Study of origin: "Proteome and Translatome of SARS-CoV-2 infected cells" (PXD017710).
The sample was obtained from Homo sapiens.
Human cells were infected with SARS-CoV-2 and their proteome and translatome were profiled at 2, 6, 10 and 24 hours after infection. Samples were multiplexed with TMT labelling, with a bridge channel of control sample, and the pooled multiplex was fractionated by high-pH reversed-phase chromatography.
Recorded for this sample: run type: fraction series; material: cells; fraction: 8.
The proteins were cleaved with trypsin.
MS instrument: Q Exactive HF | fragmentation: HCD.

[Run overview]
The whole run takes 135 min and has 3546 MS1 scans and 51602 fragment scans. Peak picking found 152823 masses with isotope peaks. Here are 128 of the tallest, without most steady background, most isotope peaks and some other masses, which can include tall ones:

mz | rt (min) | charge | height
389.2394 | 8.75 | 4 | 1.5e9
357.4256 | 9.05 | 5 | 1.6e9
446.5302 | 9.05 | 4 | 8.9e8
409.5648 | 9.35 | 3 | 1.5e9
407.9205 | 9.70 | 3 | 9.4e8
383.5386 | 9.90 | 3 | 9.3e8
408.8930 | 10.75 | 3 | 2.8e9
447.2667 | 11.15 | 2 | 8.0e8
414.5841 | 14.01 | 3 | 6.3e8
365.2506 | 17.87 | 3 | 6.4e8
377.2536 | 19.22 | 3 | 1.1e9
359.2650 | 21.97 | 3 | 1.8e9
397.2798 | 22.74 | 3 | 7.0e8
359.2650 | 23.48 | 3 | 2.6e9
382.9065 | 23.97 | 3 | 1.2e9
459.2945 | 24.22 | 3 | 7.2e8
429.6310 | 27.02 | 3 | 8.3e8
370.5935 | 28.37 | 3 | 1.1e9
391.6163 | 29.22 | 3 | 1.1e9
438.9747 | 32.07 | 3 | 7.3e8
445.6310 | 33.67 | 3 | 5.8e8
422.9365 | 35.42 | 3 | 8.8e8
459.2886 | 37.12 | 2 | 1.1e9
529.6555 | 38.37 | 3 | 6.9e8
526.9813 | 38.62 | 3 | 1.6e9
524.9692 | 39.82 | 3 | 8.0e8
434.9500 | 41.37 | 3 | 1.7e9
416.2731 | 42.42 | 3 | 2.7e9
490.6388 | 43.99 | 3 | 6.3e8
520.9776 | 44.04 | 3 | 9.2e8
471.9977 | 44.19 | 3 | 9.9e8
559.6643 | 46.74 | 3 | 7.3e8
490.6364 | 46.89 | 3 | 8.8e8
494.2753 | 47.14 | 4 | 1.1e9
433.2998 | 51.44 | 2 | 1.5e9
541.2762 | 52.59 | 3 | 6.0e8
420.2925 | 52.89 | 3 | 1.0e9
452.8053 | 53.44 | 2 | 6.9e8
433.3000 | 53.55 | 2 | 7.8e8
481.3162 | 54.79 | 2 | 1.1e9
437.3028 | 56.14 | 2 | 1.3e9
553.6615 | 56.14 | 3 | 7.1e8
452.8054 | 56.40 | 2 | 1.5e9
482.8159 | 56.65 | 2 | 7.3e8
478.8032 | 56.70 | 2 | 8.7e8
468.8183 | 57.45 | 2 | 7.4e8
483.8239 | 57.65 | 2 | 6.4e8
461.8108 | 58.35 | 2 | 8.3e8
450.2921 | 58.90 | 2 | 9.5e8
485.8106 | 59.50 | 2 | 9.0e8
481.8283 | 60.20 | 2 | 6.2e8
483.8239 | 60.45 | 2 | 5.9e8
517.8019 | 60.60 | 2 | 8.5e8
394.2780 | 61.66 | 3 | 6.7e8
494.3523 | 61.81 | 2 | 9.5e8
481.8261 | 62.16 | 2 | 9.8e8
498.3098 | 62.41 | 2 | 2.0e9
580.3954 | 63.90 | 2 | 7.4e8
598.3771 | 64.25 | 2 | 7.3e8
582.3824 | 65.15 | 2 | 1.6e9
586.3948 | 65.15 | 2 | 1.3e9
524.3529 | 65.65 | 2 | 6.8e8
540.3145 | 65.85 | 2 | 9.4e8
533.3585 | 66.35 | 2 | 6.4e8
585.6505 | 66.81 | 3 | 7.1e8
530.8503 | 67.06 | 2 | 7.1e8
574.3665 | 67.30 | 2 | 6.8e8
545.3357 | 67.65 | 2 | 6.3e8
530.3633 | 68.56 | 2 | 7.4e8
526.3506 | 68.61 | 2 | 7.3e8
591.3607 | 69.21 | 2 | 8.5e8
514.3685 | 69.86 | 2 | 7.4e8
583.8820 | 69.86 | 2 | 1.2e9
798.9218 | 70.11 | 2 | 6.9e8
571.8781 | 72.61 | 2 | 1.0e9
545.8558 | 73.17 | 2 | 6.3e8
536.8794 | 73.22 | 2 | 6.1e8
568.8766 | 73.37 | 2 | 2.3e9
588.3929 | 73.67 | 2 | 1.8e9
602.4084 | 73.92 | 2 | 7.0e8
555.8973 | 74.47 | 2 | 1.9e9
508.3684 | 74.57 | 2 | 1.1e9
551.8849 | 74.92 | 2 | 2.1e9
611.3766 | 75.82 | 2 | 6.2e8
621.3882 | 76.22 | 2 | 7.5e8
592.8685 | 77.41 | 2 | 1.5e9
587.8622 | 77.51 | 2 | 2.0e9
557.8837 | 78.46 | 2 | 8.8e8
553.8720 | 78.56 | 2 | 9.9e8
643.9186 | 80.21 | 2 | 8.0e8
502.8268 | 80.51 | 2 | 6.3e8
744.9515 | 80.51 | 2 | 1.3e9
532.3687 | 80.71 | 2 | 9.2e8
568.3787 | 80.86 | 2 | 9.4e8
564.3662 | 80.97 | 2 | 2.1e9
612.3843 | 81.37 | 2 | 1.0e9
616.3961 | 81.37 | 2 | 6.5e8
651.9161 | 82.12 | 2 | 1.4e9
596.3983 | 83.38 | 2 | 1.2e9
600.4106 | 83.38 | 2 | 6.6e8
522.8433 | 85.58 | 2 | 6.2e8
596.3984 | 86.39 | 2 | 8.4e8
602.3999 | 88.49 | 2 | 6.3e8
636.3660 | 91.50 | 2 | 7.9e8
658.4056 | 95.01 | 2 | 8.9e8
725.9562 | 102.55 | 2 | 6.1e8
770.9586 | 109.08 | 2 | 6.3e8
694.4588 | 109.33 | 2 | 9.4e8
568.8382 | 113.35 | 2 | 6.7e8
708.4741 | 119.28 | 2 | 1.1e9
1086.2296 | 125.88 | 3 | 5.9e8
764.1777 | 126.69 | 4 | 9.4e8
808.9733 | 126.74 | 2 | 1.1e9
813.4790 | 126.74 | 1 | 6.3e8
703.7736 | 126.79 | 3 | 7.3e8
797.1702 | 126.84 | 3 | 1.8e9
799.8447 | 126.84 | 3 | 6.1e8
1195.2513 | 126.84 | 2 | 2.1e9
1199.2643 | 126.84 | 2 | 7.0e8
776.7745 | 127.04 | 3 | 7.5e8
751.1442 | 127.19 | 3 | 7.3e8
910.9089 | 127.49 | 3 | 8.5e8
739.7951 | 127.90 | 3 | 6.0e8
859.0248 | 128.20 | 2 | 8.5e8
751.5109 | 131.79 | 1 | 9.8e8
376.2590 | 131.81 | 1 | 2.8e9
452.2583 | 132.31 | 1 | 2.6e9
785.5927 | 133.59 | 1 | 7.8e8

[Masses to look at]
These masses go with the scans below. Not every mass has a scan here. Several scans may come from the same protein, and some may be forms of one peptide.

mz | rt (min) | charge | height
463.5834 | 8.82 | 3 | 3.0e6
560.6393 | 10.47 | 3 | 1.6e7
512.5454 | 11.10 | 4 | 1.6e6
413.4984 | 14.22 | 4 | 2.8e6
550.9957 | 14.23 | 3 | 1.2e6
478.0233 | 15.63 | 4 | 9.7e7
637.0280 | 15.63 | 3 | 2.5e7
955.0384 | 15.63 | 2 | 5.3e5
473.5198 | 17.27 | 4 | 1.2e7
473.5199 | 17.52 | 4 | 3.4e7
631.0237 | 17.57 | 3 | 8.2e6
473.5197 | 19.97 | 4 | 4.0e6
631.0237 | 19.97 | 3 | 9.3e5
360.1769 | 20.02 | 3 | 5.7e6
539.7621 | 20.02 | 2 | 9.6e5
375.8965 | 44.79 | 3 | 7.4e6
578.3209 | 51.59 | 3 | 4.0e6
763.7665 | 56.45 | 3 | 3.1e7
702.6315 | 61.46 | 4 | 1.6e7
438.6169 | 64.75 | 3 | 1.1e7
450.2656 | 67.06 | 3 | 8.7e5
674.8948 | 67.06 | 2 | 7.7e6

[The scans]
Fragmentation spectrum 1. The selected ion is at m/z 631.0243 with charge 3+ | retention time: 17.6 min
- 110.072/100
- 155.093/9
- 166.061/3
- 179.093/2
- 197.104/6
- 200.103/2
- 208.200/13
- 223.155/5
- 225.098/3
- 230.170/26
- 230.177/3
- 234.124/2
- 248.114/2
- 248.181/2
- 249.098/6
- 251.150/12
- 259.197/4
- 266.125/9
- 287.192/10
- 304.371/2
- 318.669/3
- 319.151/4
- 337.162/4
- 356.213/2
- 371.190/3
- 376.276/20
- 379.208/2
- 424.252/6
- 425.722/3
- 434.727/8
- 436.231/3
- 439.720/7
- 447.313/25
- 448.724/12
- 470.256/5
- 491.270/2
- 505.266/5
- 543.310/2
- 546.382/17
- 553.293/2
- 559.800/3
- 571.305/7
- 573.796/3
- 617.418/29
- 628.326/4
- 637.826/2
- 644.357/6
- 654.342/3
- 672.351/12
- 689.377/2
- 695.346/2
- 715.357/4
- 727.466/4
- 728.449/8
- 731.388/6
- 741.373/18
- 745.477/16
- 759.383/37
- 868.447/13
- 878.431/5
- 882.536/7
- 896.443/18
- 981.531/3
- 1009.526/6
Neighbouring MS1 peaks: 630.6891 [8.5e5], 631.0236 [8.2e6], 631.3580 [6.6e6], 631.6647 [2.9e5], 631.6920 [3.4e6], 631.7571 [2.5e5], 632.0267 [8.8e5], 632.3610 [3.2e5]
Fragment annotation: 110.072 = Imm-H, 197.104 = int. SH-CO, 200.103 = int. QA, 223.155 = int. HL-CO, 225.098 = int. SH, 230.170 = tag ion, 251.150 = int. HL, 259.197 = a1, 266.125 = int. HQ, 287.192 = b1, 337.162 = int. HQA, 356.213 = b2, 376.276 = y1, 379.208 = int. LHQ, 436.231 = int. HQAV, 439.720 = b7-H2O 2+, 447.313 = y2, 448.724 = b7 2+, 470.256 = b3, 505.266 = b8 2+, 543.310 = a4, 546.382 = y3, 553.293 = b4-H2O, 571.305 = b4, 573.796 = b9 2+, 617.418 = y4, 637.826 = b10 2+, 644.357 = a5, 654.342 = b5-H2O, 672.351 = b5, 728.449 = y5-NH3, 731.388 = a6, 741.373 = b6-H2O, 745.477 = y5, 759.383 = b6, 868.447 = a7, 878.431 = b7-H2O, 882.536 = y6, 896.443 = b7, 981.531 = a8, 1009.526 = b8
Call: [+229.1629]-GS[-18.0106]NTTSHLHQAVAK[+229.1629] 85%
Source protein: Cytochrome b-c1 complex subunit 2, mitochondrial (UQCRC2, P22695)

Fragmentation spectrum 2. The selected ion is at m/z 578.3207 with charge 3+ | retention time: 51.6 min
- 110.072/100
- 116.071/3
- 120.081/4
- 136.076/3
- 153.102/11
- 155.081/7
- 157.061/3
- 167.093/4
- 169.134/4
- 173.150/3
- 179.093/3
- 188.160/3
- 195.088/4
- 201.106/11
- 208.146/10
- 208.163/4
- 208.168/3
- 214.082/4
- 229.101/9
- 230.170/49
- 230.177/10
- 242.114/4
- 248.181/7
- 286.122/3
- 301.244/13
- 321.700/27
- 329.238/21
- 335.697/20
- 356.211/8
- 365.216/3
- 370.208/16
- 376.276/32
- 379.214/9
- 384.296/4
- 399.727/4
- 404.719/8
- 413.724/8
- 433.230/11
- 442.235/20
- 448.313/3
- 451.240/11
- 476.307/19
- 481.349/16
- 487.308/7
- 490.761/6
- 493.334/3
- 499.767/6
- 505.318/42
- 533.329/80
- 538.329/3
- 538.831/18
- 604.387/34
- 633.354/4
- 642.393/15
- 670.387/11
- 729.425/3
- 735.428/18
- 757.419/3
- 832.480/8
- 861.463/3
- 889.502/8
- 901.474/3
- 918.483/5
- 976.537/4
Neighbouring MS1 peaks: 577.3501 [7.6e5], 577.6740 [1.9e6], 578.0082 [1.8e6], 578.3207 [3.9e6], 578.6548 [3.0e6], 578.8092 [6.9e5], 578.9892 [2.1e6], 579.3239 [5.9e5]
Fragment annotation: 110.072 = Imm-H, 120.081 = Imm-F, 155.081 = int. GP, 167.093 = int. GH-CO, 195.088 = int. GH, 201.106 = int. PM-CO, 229.101 = int. PM, 230.170 = tag ion, 242.114 = int. SGP, 286.122 = int. GPM, 301.244 = a1, 329.238 = b1, 335.697 = b4 2+, 370.208 = b5-H2O 2+, 376.276 = y1, 379.214 = b5 2+, 413.724 = b6-H2O 2+, 442.235 = b7-H2O 2+, 448.313 = a2, 451.240 = b7 2+, 476.307 = b2, 487.308 = y2-H2O, 490.761 = b8-H2O 2+, 499.767 = b8 2+, 505.318 = y2, 533.329 = b3, 604.387 = y3, 642.393 = a4, 670.387 = b4, 729.425 = a5, 735.428 = y4, 757.419 = b5, 832.480 = y5, 889.502 = y6, 901.474 = b7, 976.537 = y7
Call: [+229.1629]-VFGHSSGPMVEK[+229.1629] 99%
Source protein: FUN14 domain-containing protein 1 (FUNDC1, Q8IVP5)

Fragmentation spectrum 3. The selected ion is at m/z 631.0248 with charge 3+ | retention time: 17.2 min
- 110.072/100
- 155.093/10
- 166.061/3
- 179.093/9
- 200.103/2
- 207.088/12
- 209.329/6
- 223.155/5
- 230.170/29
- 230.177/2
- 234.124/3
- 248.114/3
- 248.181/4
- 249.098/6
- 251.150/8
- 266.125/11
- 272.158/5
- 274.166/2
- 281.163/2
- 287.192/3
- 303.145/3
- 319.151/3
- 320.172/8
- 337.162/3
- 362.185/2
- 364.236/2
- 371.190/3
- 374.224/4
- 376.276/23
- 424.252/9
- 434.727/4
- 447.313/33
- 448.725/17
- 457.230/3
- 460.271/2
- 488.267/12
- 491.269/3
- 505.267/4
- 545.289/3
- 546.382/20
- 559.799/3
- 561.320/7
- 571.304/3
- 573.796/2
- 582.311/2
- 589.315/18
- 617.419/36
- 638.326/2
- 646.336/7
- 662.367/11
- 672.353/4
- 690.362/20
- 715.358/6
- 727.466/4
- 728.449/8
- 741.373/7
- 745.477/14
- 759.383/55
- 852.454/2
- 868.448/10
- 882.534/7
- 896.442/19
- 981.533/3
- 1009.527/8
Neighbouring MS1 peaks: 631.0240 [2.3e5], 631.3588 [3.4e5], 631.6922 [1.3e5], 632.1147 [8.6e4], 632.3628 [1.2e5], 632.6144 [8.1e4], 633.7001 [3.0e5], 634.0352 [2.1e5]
Fragment annotation: -
Call: unassigned

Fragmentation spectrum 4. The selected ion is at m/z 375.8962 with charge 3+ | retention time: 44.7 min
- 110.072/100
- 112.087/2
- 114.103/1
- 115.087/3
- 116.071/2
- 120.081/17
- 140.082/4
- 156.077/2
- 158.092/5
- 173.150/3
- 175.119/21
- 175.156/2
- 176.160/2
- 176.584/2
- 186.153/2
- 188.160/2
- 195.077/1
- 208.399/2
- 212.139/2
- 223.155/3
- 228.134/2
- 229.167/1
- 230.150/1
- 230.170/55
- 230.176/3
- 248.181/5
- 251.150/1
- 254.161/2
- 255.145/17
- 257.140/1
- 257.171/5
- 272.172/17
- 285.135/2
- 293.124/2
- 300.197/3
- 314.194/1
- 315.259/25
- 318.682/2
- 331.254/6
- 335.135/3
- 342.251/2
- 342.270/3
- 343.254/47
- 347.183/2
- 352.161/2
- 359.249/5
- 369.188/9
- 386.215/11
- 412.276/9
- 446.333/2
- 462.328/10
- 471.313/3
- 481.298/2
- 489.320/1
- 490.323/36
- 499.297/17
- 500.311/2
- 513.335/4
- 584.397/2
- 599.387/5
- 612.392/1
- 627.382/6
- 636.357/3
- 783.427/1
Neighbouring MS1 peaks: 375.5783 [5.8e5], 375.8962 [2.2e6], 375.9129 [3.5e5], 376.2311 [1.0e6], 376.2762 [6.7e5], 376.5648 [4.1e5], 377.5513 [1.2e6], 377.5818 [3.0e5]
Fragment annotation: 110.072 = Imm-H, 112.087 = Imm-R-NH3, 120.081 = Imm-F, 158.092 = y1-NH3, 175.119 = y1, 223.155 = int. HI-CO, 228.134 = int. IN, 230.170 = tag ion, 251.150 = int. HI, 254.161 = y2-H2O, 255.145 = y2-NH3, 257.140 = int. FH-CO, 272.172 = y2, 285.135 = int. FH, 314.194 = b3 2+, 315.259 = a1, 318.682 = y5 2+, 343.254 = b1, 369.188 = y3-NH3, 386.215 = y3, 462.328 = a2, 490.323 = b2, 499.297 = y4, 599.387 = a3, 627.382 = b3, 636.357 = y5, 783.427 = y6
Call: [+229.1629]-IFHINPR 99%
Source protein: DNA-directed RNA polymerase II subunit RPB1 (POLR2A, P24928)

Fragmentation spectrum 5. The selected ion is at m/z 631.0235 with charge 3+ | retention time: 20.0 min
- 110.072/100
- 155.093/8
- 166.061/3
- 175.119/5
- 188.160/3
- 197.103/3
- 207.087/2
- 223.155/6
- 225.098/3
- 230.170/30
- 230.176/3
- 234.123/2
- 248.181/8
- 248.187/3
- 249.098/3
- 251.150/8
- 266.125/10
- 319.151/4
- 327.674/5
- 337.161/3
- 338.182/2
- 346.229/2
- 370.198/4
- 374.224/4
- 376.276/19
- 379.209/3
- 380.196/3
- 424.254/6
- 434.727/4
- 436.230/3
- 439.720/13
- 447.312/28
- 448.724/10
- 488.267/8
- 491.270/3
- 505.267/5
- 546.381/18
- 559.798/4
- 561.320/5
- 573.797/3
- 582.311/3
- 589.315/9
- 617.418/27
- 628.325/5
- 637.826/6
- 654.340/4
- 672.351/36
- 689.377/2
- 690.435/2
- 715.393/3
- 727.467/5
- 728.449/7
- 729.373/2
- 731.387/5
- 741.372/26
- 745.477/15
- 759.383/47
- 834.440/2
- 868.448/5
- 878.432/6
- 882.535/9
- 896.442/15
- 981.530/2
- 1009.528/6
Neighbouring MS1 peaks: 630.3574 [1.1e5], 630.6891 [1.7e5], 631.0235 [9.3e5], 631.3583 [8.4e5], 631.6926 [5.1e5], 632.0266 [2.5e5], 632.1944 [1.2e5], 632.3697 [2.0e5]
Same precursor as scan 1, but 2 min later. A modification may sit on another residue here, which would move the fragments between the two sites. Recurring here: that scan's b9 2+, b10 2+, y1, y2, y3, y4, y5 and y6.
Fragment annotation: 110.072 = Imm-H, 197.103 = int. SH-CO, 207.087 = int. SH-H2O, 223.155 = int. HL-CO, 225.098 = int. SH, 230.170 = tag ion, 251.150 = int. HL, 266.125 = int. HQ, 337.161 = int. HQA, 338.182 = int. SHL, 346.229 = a2, 374.224 = b2, 376.276 = y1, 379.209 = int. LHQ, 436.230 = int. HQAV, 439.720 = b7-H2O 2+, 447.312 = y2, 448.724 = b7 2+, 488.267 = b3, 505.267 = b8 2+, 546.381 = y3, 561.320 = a4, 573.797 = b9 2+, 589.315 = b4, 617.418 = y4, 637.826 = b10 2+, 654.340 = b5-H2O, 672.351 = b5, 728.449 = y5-NH3, 731.387 = a6, 741.372 = b6-H2O, 745.477 = y5, 759.383 = b6, 868.448 = a7, 878.432 = b7-H2O, 882.535 = y6, 896.442 = b7, 981.530 = a8, 1009.528 = b8
Call: [+229.1629]-GSNTT[-18.0106]SHLHQAVAK[+229.1629] 75%; [+229.1629]-GSNTTS[-18.0106]HLHQAVAK[+229.1629] 10%
Localization is not certain.
Source protein: Cytochrome b-c1 complex subunit 2, mitochondrial (UQCRC2, P22695)

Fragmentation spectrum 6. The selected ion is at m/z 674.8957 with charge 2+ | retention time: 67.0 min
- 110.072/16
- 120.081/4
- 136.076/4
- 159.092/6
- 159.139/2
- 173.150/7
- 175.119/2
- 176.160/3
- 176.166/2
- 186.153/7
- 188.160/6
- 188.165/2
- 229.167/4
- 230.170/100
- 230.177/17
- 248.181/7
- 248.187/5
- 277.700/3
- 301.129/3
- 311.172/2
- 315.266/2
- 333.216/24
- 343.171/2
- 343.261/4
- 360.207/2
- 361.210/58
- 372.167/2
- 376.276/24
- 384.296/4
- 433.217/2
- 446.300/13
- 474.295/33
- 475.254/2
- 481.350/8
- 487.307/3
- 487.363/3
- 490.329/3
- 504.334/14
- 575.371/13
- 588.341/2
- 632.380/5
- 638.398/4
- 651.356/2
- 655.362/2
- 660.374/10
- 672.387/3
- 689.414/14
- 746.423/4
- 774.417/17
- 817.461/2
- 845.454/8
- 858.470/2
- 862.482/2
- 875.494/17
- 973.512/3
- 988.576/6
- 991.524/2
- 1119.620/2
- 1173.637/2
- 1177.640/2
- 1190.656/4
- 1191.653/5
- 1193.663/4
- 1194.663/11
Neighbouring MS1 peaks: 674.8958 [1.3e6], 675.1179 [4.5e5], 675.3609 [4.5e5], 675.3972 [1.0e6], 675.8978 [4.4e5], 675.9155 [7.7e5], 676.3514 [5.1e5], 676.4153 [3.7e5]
Fragment annotation: 159.092 = Imm-W, 230.170 = tag ion, 301.129 = int. WN, 333.216 = a1, 361.210 = b1, 372.167 = int. WNA, 376.276 = y1, 446.300 = a2, 474.295 = b2, 487.307 = y2-NH3, 504.334 = y2, 575.371 = y3, 632.380 = a3, 660.374 = b3, 672.387 = y4-NH3, 689.414 = y4, 746.423 = a4, 774.417 = b4, 817.461 = a5, 845.454 = b5, 858.470 = y5-NH3, 875.494 = y5, 973.512 = b6, 988.576 = y6
Call: [+229.1629]-MIWNAQK[+229.1629] 99%
Source protein: DNA-directed RNA polymerase II subunit RPB1 (POLR2A, P24928)

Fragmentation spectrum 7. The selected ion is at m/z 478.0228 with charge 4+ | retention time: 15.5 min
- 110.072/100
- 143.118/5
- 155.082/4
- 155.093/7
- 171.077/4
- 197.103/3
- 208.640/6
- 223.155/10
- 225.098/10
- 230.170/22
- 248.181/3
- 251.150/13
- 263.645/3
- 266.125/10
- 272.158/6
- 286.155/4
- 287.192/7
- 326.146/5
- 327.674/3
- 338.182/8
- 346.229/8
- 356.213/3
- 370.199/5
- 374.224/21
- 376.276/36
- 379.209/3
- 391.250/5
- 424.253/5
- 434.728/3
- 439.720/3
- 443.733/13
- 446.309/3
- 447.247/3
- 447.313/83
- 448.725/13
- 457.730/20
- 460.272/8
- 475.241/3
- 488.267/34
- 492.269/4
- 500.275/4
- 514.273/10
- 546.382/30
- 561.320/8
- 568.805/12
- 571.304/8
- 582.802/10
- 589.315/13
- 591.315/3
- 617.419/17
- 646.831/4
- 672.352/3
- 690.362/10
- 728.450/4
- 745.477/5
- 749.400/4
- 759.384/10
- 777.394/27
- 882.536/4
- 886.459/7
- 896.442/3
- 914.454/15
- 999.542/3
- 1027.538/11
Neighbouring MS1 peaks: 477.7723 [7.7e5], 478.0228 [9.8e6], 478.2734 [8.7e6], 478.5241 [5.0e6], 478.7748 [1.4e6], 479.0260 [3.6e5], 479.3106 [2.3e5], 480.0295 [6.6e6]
Against scan 1, this peptide measures about 18.01 Da heavier. Recurring here: that scan's b1, y1, y2, y3, y4, y5 and y6. Moved by the same mass: that scan's b2 to 374.224, b3 to 488.267, b4 to 589.315, b5 to 690.362, b6 to 777.394.
Fragment annotation: 110.072 = Imm-H, 197.103 = int. SH-CO, 223.155 = int. HL-CO, 225.098 = int. SH, 230.170 = tag ion, 251.150 = int. HL, 266.125 = int. HQ, 287.192 = b1, 326.146 = int. TSH, 338.182 = int. SHL, 346.229 = a2, 356.213 = b2-H2O, 374.224 = b2, 376.276 = y1, 379.209 = int. LHQ, 447.313 = y2, 448.725 = b7-H2O 2+, 457.730 = b7 2+, 460.272 = a3, 475.241 = int. SHLH, 488.267 = b3, 514.273 = b8 2+, 546.382 = y3, 561.320 = a4, 571.304 = b4-H2O, 582.802 = b9 2+, 589.315 = b4, 617.419 = y4, 646.831 = b10 2+, 672.352 = b5-H2O, 690.362 = b5, 728.450 = y5-NH3, 745.477 = y5, 749.400 = a6, 759.384 = b6-H2O, 777.394 = b6, 882.536 = y6, 886.459 = a7, 896.442 = b7-H2O, 914.454 = b7, 999.542 = a8, 1027.538 = b8
Call: [+229.1629]-GSNTTSHLHQAVAK[+229.1629] 99%
Source protein: Cytochrome b-c1 complex subunit 2, mitochondrial (UQCRC2, P22695)

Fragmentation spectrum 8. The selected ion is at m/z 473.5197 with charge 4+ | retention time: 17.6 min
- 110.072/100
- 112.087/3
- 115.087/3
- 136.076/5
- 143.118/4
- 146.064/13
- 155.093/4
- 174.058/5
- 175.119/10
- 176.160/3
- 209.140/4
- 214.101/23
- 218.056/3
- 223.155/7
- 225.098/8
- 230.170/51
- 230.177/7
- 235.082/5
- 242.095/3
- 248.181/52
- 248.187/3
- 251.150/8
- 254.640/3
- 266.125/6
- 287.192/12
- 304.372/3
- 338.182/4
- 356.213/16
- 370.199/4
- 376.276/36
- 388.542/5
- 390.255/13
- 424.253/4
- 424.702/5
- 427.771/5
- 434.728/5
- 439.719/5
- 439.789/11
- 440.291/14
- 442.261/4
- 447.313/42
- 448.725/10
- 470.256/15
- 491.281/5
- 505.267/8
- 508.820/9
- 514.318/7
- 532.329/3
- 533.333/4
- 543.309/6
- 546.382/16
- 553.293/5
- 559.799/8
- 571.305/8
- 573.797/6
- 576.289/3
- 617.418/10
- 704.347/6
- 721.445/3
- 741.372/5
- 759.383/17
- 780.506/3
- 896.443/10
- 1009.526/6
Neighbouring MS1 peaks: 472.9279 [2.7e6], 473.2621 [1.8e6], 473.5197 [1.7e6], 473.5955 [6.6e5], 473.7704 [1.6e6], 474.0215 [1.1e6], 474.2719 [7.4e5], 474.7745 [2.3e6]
The same neutral mass as scan 1, in a different charge state and at about the same time. Shared peaks include that scan's b7 2+, b8, b8 2+, b9 2+, y1, y2, y3 and y4.
Fragment annotation: 110.072 = Imm-H, 223.155 = int. HL-CO, 225.098 = int. SH, 230.170 = tag ion, 251.150 = int. HL, 266.125 = int. HQ, 287.192 = b1, 338.182 = int. SHL, 356.213 = b2, 376.276 = y1, 439.719 = b7-H2O 2+, 442.261 = a3, 447.313 = y2, 448.725 = b7 2+, 470.256 = b3, 505.267 = b8 2+, 543.309 = a4, 546.382 = y3, 553.293 = b4-H2O, 571.305 = b4, 573.797 = b9 2+, 617.418 = y4, 741.372 = b6-H2O, 759.383 = b6, 896.443 = b7, 1009.526 = b8
Call: [+229.1629]-GS[-18.0106]NTTSHLHQAVAK[+229.1629] 90%
Source protein: Cytochrome b-c1 complex subunit 2, mitochondrial (UQCRC2, P22695)

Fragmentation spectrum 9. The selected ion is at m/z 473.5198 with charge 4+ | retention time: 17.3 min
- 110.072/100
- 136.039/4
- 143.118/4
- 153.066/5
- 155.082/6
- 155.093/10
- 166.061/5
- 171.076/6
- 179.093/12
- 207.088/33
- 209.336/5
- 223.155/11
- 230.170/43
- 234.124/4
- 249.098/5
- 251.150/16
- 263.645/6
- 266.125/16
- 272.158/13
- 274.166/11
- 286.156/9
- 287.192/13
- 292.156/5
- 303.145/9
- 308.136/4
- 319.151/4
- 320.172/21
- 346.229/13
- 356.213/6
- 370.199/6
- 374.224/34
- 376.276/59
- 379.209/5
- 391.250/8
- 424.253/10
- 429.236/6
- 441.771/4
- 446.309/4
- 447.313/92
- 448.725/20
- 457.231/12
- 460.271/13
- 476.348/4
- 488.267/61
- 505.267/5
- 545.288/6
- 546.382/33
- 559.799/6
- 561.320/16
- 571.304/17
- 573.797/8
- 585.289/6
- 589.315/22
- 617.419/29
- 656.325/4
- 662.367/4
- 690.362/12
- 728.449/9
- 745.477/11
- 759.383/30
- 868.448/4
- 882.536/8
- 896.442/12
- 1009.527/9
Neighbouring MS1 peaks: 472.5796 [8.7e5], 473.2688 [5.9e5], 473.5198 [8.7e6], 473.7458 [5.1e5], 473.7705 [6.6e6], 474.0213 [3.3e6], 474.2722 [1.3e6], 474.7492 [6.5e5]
Fragment annotation: -
Call: no peptide assigned

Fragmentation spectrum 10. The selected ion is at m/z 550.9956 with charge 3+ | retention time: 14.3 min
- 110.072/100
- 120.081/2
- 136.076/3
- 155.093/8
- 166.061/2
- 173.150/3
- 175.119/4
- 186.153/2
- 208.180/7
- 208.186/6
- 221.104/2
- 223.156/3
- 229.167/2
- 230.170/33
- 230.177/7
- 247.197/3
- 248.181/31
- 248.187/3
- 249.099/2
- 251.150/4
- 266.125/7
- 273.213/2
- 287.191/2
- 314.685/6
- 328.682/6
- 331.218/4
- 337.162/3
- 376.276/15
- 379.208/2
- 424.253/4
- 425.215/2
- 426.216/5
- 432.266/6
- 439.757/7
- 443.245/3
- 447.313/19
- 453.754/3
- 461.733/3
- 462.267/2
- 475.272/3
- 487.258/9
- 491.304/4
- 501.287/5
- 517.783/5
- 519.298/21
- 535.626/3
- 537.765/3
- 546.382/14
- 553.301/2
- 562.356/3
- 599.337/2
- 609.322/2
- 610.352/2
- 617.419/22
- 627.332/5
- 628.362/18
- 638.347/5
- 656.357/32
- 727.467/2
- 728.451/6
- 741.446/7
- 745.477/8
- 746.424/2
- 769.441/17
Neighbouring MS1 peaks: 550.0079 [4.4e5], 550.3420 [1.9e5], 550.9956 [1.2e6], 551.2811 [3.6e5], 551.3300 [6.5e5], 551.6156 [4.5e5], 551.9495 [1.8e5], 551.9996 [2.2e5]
Compared with scan 7, this peptide measures about 258.10 Da lighter. Shared peaks include that scan's y1, y2, y3, y4 and y5. Moved by the same mass, divided by the ion's charge: scan 7's b4 to 331.218 (b1 here), b5 to 432.266 (b2 here), b6 to 519.298 (b3 here), b7 to 656.357 (b4 here), b7 2+ to 328.682 (b4 2+ here).
Fragment annotation: 110.072 = Imm-H, 223.156 = int. HL-CO, 230.170 = tag ion, 251.150 = int. HL, 266.125 = int. HQ, 328.682 = b4 2+, 331.218 = b1, 337.162 = int. HQA, 376.276 = y1, 379.208 = int. LHQ, 432.266 = b2, 447.313 = y2, 453.754 = b6 2+, 491.304 = a3, 501.287 = b3-H2O, 517.783 = b7 2+, 519.298 = b3, 546.382 = y3, 553.301 = b8 2+, 617.419 = y4, 628.362 = a4, 656.357 = b4, 728.451 = y5-NH3, 741.446 = a5, 745.477 = y5, 769.441 = b5
Call: [+229.1629]-TTSHLHQAVAK[+229.1629] 99%
Source protein: Cytochrome b-c1 complex subunit 2, mitochondrial (UQCRC2, P22695)

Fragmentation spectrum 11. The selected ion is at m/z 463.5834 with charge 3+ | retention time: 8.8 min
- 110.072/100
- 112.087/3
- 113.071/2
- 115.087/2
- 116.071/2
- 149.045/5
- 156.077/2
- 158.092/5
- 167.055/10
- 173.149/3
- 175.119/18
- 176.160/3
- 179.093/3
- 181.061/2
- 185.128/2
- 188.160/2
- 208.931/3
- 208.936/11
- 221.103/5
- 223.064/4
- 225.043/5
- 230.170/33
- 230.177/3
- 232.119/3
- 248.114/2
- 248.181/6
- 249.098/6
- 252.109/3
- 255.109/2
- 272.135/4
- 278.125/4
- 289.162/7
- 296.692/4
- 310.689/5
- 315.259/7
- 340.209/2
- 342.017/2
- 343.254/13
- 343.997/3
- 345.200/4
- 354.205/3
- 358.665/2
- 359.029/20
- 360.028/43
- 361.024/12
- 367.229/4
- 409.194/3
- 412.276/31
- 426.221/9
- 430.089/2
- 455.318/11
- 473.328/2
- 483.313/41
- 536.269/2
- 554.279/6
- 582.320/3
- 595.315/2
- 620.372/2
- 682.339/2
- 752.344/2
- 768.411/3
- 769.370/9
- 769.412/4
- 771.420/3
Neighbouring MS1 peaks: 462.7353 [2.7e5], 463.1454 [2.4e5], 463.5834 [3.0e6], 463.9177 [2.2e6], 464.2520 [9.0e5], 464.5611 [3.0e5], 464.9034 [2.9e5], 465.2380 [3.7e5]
Fragment annotation: -
Call: no confident match

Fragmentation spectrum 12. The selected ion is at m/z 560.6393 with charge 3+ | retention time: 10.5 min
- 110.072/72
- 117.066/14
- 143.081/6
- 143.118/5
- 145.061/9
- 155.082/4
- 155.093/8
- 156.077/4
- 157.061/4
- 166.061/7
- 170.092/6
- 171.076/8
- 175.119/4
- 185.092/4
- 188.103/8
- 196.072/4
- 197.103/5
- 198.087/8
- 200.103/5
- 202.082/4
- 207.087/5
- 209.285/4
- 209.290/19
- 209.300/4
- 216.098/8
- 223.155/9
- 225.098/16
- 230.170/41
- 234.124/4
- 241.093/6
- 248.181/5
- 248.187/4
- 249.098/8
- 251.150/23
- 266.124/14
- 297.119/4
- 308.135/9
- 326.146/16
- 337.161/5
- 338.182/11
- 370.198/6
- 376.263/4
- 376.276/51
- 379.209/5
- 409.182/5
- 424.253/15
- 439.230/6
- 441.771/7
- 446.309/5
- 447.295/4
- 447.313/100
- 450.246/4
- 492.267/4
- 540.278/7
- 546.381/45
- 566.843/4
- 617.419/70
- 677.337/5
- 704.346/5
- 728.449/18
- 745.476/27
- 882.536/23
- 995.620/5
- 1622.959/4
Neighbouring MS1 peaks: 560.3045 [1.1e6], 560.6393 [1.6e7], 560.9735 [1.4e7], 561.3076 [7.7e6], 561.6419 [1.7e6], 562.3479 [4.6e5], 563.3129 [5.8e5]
Relative to scan 7, the neutral mass is about 229.17 Da lighter. Recurring here: that scan's y1, y2, y3, y4, y5 and y6. Shifted by that mass: scan 7's b2 to 145.061.
Fragment annotation: 110.072 = Imm-H, 117.066 = a2, 145.061 = b2, 188.103 = int. NT-CO, 197.103 = int. SH-CO, 198.087 = int. NT-H2O, 200.103 = int. QA, 202.082 = int. SN, 207.087 = int. SH-H2O, 216.098 = int. NT, 223.155 = int. HL-CO, 225.098 = int. SH, 230.170 = tag ion, 241.093 = b3-H2O, 251.150 = int. HL, 266.124 = int. HQ, 308.135 = int. TSH-H2O, 326.146 = int. TSH, 337.161 = int. HQA, 338.182 = int. SHL, 376.276 = y1, 379.209 = int. LHQ, 439.230 = int. TSHL, 441.771 = y6 2+, 447.313 = y2, 450.246 = int. LHQA, 546.381 = y3, 566.843 = y8 2+, 617.419 = y4, 728.449 = y5-NH3, 745.476 = y5, 882.536 = y6, 995.620 = y7
Call: GSNTTSHLHQAVAK[+229.1629] 99%
Source protein: Cytochrome b-c1 complex subunit 2, mitochondrial (UQCRC2, P22695)

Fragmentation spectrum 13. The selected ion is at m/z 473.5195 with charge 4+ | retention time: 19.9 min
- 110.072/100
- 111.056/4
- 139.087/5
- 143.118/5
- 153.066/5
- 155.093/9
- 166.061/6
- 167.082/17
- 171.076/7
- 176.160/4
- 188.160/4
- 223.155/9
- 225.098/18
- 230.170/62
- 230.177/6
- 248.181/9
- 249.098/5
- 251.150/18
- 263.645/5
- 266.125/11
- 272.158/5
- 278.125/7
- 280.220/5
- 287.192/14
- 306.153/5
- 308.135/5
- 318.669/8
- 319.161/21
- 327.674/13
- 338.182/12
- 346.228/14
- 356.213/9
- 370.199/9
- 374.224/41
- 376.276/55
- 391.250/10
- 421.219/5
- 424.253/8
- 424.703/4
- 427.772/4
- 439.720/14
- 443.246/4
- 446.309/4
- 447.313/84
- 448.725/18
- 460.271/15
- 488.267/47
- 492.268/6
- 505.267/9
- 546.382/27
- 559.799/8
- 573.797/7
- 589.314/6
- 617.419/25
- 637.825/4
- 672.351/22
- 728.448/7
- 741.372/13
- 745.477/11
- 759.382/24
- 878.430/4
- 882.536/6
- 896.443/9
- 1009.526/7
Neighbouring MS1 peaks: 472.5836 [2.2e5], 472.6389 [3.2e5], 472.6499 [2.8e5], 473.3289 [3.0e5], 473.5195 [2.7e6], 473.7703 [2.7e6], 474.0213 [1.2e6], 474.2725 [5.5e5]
Same precursor as scan 8, but 2 min later. A modification may sit on another residue here, which would move the fragments between the two sites. Shared peaks include scan 8's b7 2+, b8, b8 2+, b9 2+, y1, y2, y3 and y4.
Fragment annotation: 110.072 = Imm-H, 153.066 = int. TS[-18.0106]-H2O, 171.076 = int. TS[-18.0106], 223.155 = int. HL-CO, 230.170 = tag ion, 251.150 = int. HL, 266.125 = int. HQ, 287.192 = b1, 308.135 = int. TS[-18.0106]H, 346.228 = a2, 356.213 = b2-H2O, 374.224 = b2, 376.276 = y1, 421.219 = int. TS[-18.0106]HL, 439.720 = b7-H2O 2+, 447.313 = y2, 448.725 = b7 2+, 460.271 = a3, 488.267 = b3, 505.267 = b8 2+, 546.382 = y3, 573.797 = b9 2+, 589.314 = b4, 617.419 = y4, 637.825 = b10 2+, 672.351 = b5-H2O, 728.448 = y5-NH3, 741.372 = b6-H2O, 745.477 = y5, 759.382 = b6, 878.430 = b7-H2O, 882.536 = y6, 896.443 = b7, 1009.526 = b8
Call: [+229.1629]-GSNTTS[-18.0106]HLHQAVAK[+229.1629] 65%; [+229.1629]-GSNTT[-18.0106]SHLHQAVAK[+229.1629] 25%
Localization is not certain.
Source protein: Cytochrome b-c1 complex subunit 2, mitochondrial (UQCRC2, P22695)

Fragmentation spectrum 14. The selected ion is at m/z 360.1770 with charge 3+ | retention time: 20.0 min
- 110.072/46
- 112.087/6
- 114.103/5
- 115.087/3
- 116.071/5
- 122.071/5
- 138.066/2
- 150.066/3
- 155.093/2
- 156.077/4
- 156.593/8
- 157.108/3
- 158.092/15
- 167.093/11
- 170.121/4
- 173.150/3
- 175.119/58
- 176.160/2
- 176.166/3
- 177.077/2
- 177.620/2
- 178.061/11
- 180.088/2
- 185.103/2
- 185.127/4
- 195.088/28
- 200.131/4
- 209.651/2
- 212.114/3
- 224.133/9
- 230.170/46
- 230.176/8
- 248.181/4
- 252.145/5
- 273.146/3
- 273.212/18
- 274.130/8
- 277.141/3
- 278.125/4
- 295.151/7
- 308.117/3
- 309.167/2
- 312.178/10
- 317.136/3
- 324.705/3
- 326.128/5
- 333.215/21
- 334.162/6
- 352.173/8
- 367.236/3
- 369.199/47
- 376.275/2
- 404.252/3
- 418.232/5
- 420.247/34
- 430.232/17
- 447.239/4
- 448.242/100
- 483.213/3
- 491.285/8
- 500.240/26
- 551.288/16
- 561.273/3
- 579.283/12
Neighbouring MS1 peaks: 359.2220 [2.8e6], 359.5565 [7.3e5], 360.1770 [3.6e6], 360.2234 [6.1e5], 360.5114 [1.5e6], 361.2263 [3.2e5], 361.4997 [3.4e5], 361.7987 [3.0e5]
Fragment annotation: 110.072 = Imm-H, 112.087 = Imm-R-NH3, 156.593 = y2 2+, 157.108 = y1-H2O, 158.092 = y1-NH3, 167.093 = int. GH-CO, 175.119 = y1, 185.103 = y3 2+, 195.088 = int. GH, 230.170 = tag ion, 295.151 = y2-NH3, 312.178 = y2, 326.128 = int. MGH, 333.215 = a1, 352.173 = y3-NH3, 369.199 = y3, 420.247 = a2, 430.232 = b2-H2O, 448.242 = b2, 483.213 = y4-NH3, 500.240 = y4, 551.288 = a3, 561.273 = b3-H2O, 579.283 = b3
Call: [+229.1629]-MSMMGHR 98%
Source protein: DNA-directed RNA polymerase II subunit RPB1 (POLR2A, P24928)

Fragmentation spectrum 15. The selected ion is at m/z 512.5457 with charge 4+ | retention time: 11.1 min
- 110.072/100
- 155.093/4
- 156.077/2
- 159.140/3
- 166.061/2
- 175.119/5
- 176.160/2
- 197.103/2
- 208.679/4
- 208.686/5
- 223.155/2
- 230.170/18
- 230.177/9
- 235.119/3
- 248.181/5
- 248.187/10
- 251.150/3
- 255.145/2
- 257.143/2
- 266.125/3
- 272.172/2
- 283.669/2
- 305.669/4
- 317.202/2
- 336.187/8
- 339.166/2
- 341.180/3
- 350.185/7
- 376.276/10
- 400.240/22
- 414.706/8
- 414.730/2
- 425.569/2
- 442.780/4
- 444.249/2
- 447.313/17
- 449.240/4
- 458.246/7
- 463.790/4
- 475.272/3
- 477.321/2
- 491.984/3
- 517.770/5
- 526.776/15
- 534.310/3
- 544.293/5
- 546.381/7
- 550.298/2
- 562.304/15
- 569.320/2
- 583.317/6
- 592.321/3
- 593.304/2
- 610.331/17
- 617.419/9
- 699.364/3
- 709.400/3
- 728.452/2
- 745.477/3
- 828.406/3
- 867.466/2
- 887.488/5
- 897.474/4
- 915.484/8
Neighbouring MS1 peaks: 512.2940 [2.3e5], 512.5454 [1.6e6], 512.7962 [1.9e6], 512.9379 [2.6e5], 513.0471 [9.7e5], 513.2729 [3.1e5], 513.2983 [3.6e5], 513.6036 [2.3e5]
Against scan 1, this peptide measures about 156.10 Da heavier. Recurring here: scan 1's y1, y2, y3, y4 and y5. Moved by the same mass, divided by the ion's charge: scan 1's b6 to 915.484 (b7 here), b7 2+ to 526.776 (b8 2+ here), b8 2+ to 583.317 (b9 2+ here).
Fragment annotation: 110.072 = Imm-H, 223.155 = int. HL-CO, 230.170 = tag ion, 251.150 = int. HL, 266.125 = int. HQ, 376.276 = y1, 414.730 = b6 2+, 447.313 = y2, 449.240 = b7-H2O 2+, 458.246 = b7 2+, 517.770 = b8-H2O 2+, 526.776 = b8 2+, 546.381 = y3, 583.317 = b9 2+, 617.419 = y4, 709.400 = b5-H2O, 728.452 = y5-NH3, 745.477 = y5, 887.488 = a7, 897.474 = b7-H2O, 915.484 = b7
Call: [+229.1629]-RGS[-18.0106]NTTSHLHQAVAK[+229.1629] 60%; [+229.1629]-RGSNT[-18.0106]TSHLHQAVAK[+229.1629] 15%
Localization is not certain.
Source protein: Cytochrome b-c1 complex subunit 2, mitochondrial (UQCRC2, P22695), if the peptide is right

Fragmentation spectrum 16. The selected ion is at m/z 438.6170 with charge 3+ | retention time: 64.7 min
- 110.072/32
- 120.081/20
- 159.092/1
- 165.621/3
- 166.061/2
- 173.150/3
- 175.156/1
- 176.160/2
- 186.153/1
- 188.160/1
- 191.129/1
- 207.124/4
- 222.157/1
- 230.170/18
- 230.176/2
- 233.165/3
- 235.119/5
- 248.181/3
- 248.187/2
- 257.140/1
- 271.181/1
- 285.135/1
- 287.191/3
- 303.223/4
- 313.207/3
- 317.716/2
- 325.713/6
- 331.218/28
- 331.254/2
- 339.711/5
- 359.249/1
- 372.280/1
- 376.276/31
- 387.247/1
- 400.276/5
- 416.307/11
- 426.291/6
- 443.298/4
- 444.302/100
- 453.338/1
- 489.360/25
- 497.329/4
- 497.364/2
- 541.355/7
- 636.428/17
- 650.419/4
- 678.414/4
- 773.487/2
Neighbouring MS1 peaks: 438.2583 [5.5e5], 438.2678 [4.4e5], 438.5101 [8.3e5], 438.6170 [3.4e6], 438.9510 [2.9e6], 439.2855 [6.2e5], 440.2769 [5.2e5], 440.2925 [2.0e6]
Fragment annotation: 110.072 = Imm-H, 120.081 = Imm-F, 207.124 = int. PH-CO, 230.170 = tag ion, 235.119 = int. PH, 257.140 = int. HF-CO, 285.135 = int. HF, 303.223 = a1, 331.218 = b1, 339.711 = b4 2+, 359.249 = y1-NH3, 376.276 = y1, 387.247 = y4 2+, 416.307 = a2, 426.291 = b2-H2O, 444.302 = b2, 489.360 = y2, 541.355 = b3, 636.428 = y3, 650.419 = a4, 678.414 = b4, 773.487 = y4
Call: [+229.1629]-TLPHFIK[+229.1629] 99%
Source protein: DNA-directed RNA polymerase II subunit RPB1 (POLR2A, P24928)

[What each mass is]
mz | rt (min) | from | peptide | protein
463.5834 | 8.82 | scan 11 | no label | -
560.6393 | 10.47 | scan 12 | GSNTTSHLHQAVAK[+229.1629] | UQCRC2
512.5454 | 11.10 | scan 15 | [+229.1629]-RGS[-18.0106]NTTSHLHQAVAK[+229.1629] (uncertain) | UQCRC2, if the peptide is right
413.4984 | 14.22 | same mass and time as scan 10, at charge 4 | [+229.1629]-TTSHLHQAVAK[+229.1629] | UQCRC2
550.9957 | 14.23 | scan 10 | [+229.1629]-TTSHLHQAVAK[+229.1629] | UQCRC2
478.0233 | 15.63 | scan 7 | [+229.1629]-GSNTTSHLHQAVAK[+229.1629] | UQCRC2
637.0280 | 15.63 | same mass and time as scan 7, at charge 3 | [+229.1629]-GSNTTSHLHQAVAK[+229.1629] | UQCRC2
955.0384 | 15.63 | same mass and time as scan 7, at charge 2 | [+229.1629]-GSNTTSHLHQAVAK[+229.1629] | UQCRC2
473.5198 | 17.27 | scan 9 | no label | -
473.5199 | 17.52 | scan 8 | [+229.1629]-GS[-18.0106]NTTSHLHQAVAK[+229.1629] | UQCRC2
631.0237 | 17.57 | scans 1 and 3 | [+229.1629]-GS[-18.0106]NTTSHLHQAVAK[+229.1629] | UQCRC2
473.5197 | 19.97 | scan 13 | [+229.1629]-GSNTTS[-18.0106]HLHQAVAK[+229.1629] (site uncertain) | UQCRC2
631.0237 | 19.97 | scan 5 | [+229.1629]-GSNTT[-18.0106]SHLHQAVAK[+229.1629] (site uncertain) | UQCRC2
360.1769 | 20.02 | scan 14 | [+229.1629]-MSMMGHR | POLR2A
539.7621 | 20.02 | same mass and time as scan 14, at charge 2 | [+229.1629]-MSMMGHR | POLR2A
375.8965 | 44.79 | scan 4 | [+229.1629]-IFHINPR | POLR2A
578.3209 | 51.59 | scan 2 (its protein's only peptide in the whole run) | [+229.1629]-VFGHSSGPMVEK[+229.1629] | FUNDC1 (rests on one peptide)
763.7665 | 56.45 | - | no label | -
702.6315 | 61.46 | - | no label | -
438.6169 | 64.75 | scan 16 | [+229.1629]-TLPHFIK[+229.1629] | POLR2A
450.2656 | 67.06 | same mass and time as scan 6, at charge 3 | [+229.1629]-MIWNAQK[+229.1629] | POLR2A
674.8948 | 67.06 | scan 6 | [+229.1629]-MIWNAQK[+229.1629] | POLR2A

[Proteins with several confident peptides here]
- Scans 1, 5, 7, 8, 10, 12 and 13: 2 peptides of Cytochrome b-c1 complex subunit 2, mitochondrial (UQCRC2, P22695). These scans cover residues 302-315 of its 453 residues. Scan 15 may belong here too.
- Scans 4, 6, 14 and 16: 4 peptides of DNA-directed RNA polymerase II subunit RPB1 (POLR2A, P24928). These scans cover residues 467-473, 806-812 and 986-999 of its 1970 residues.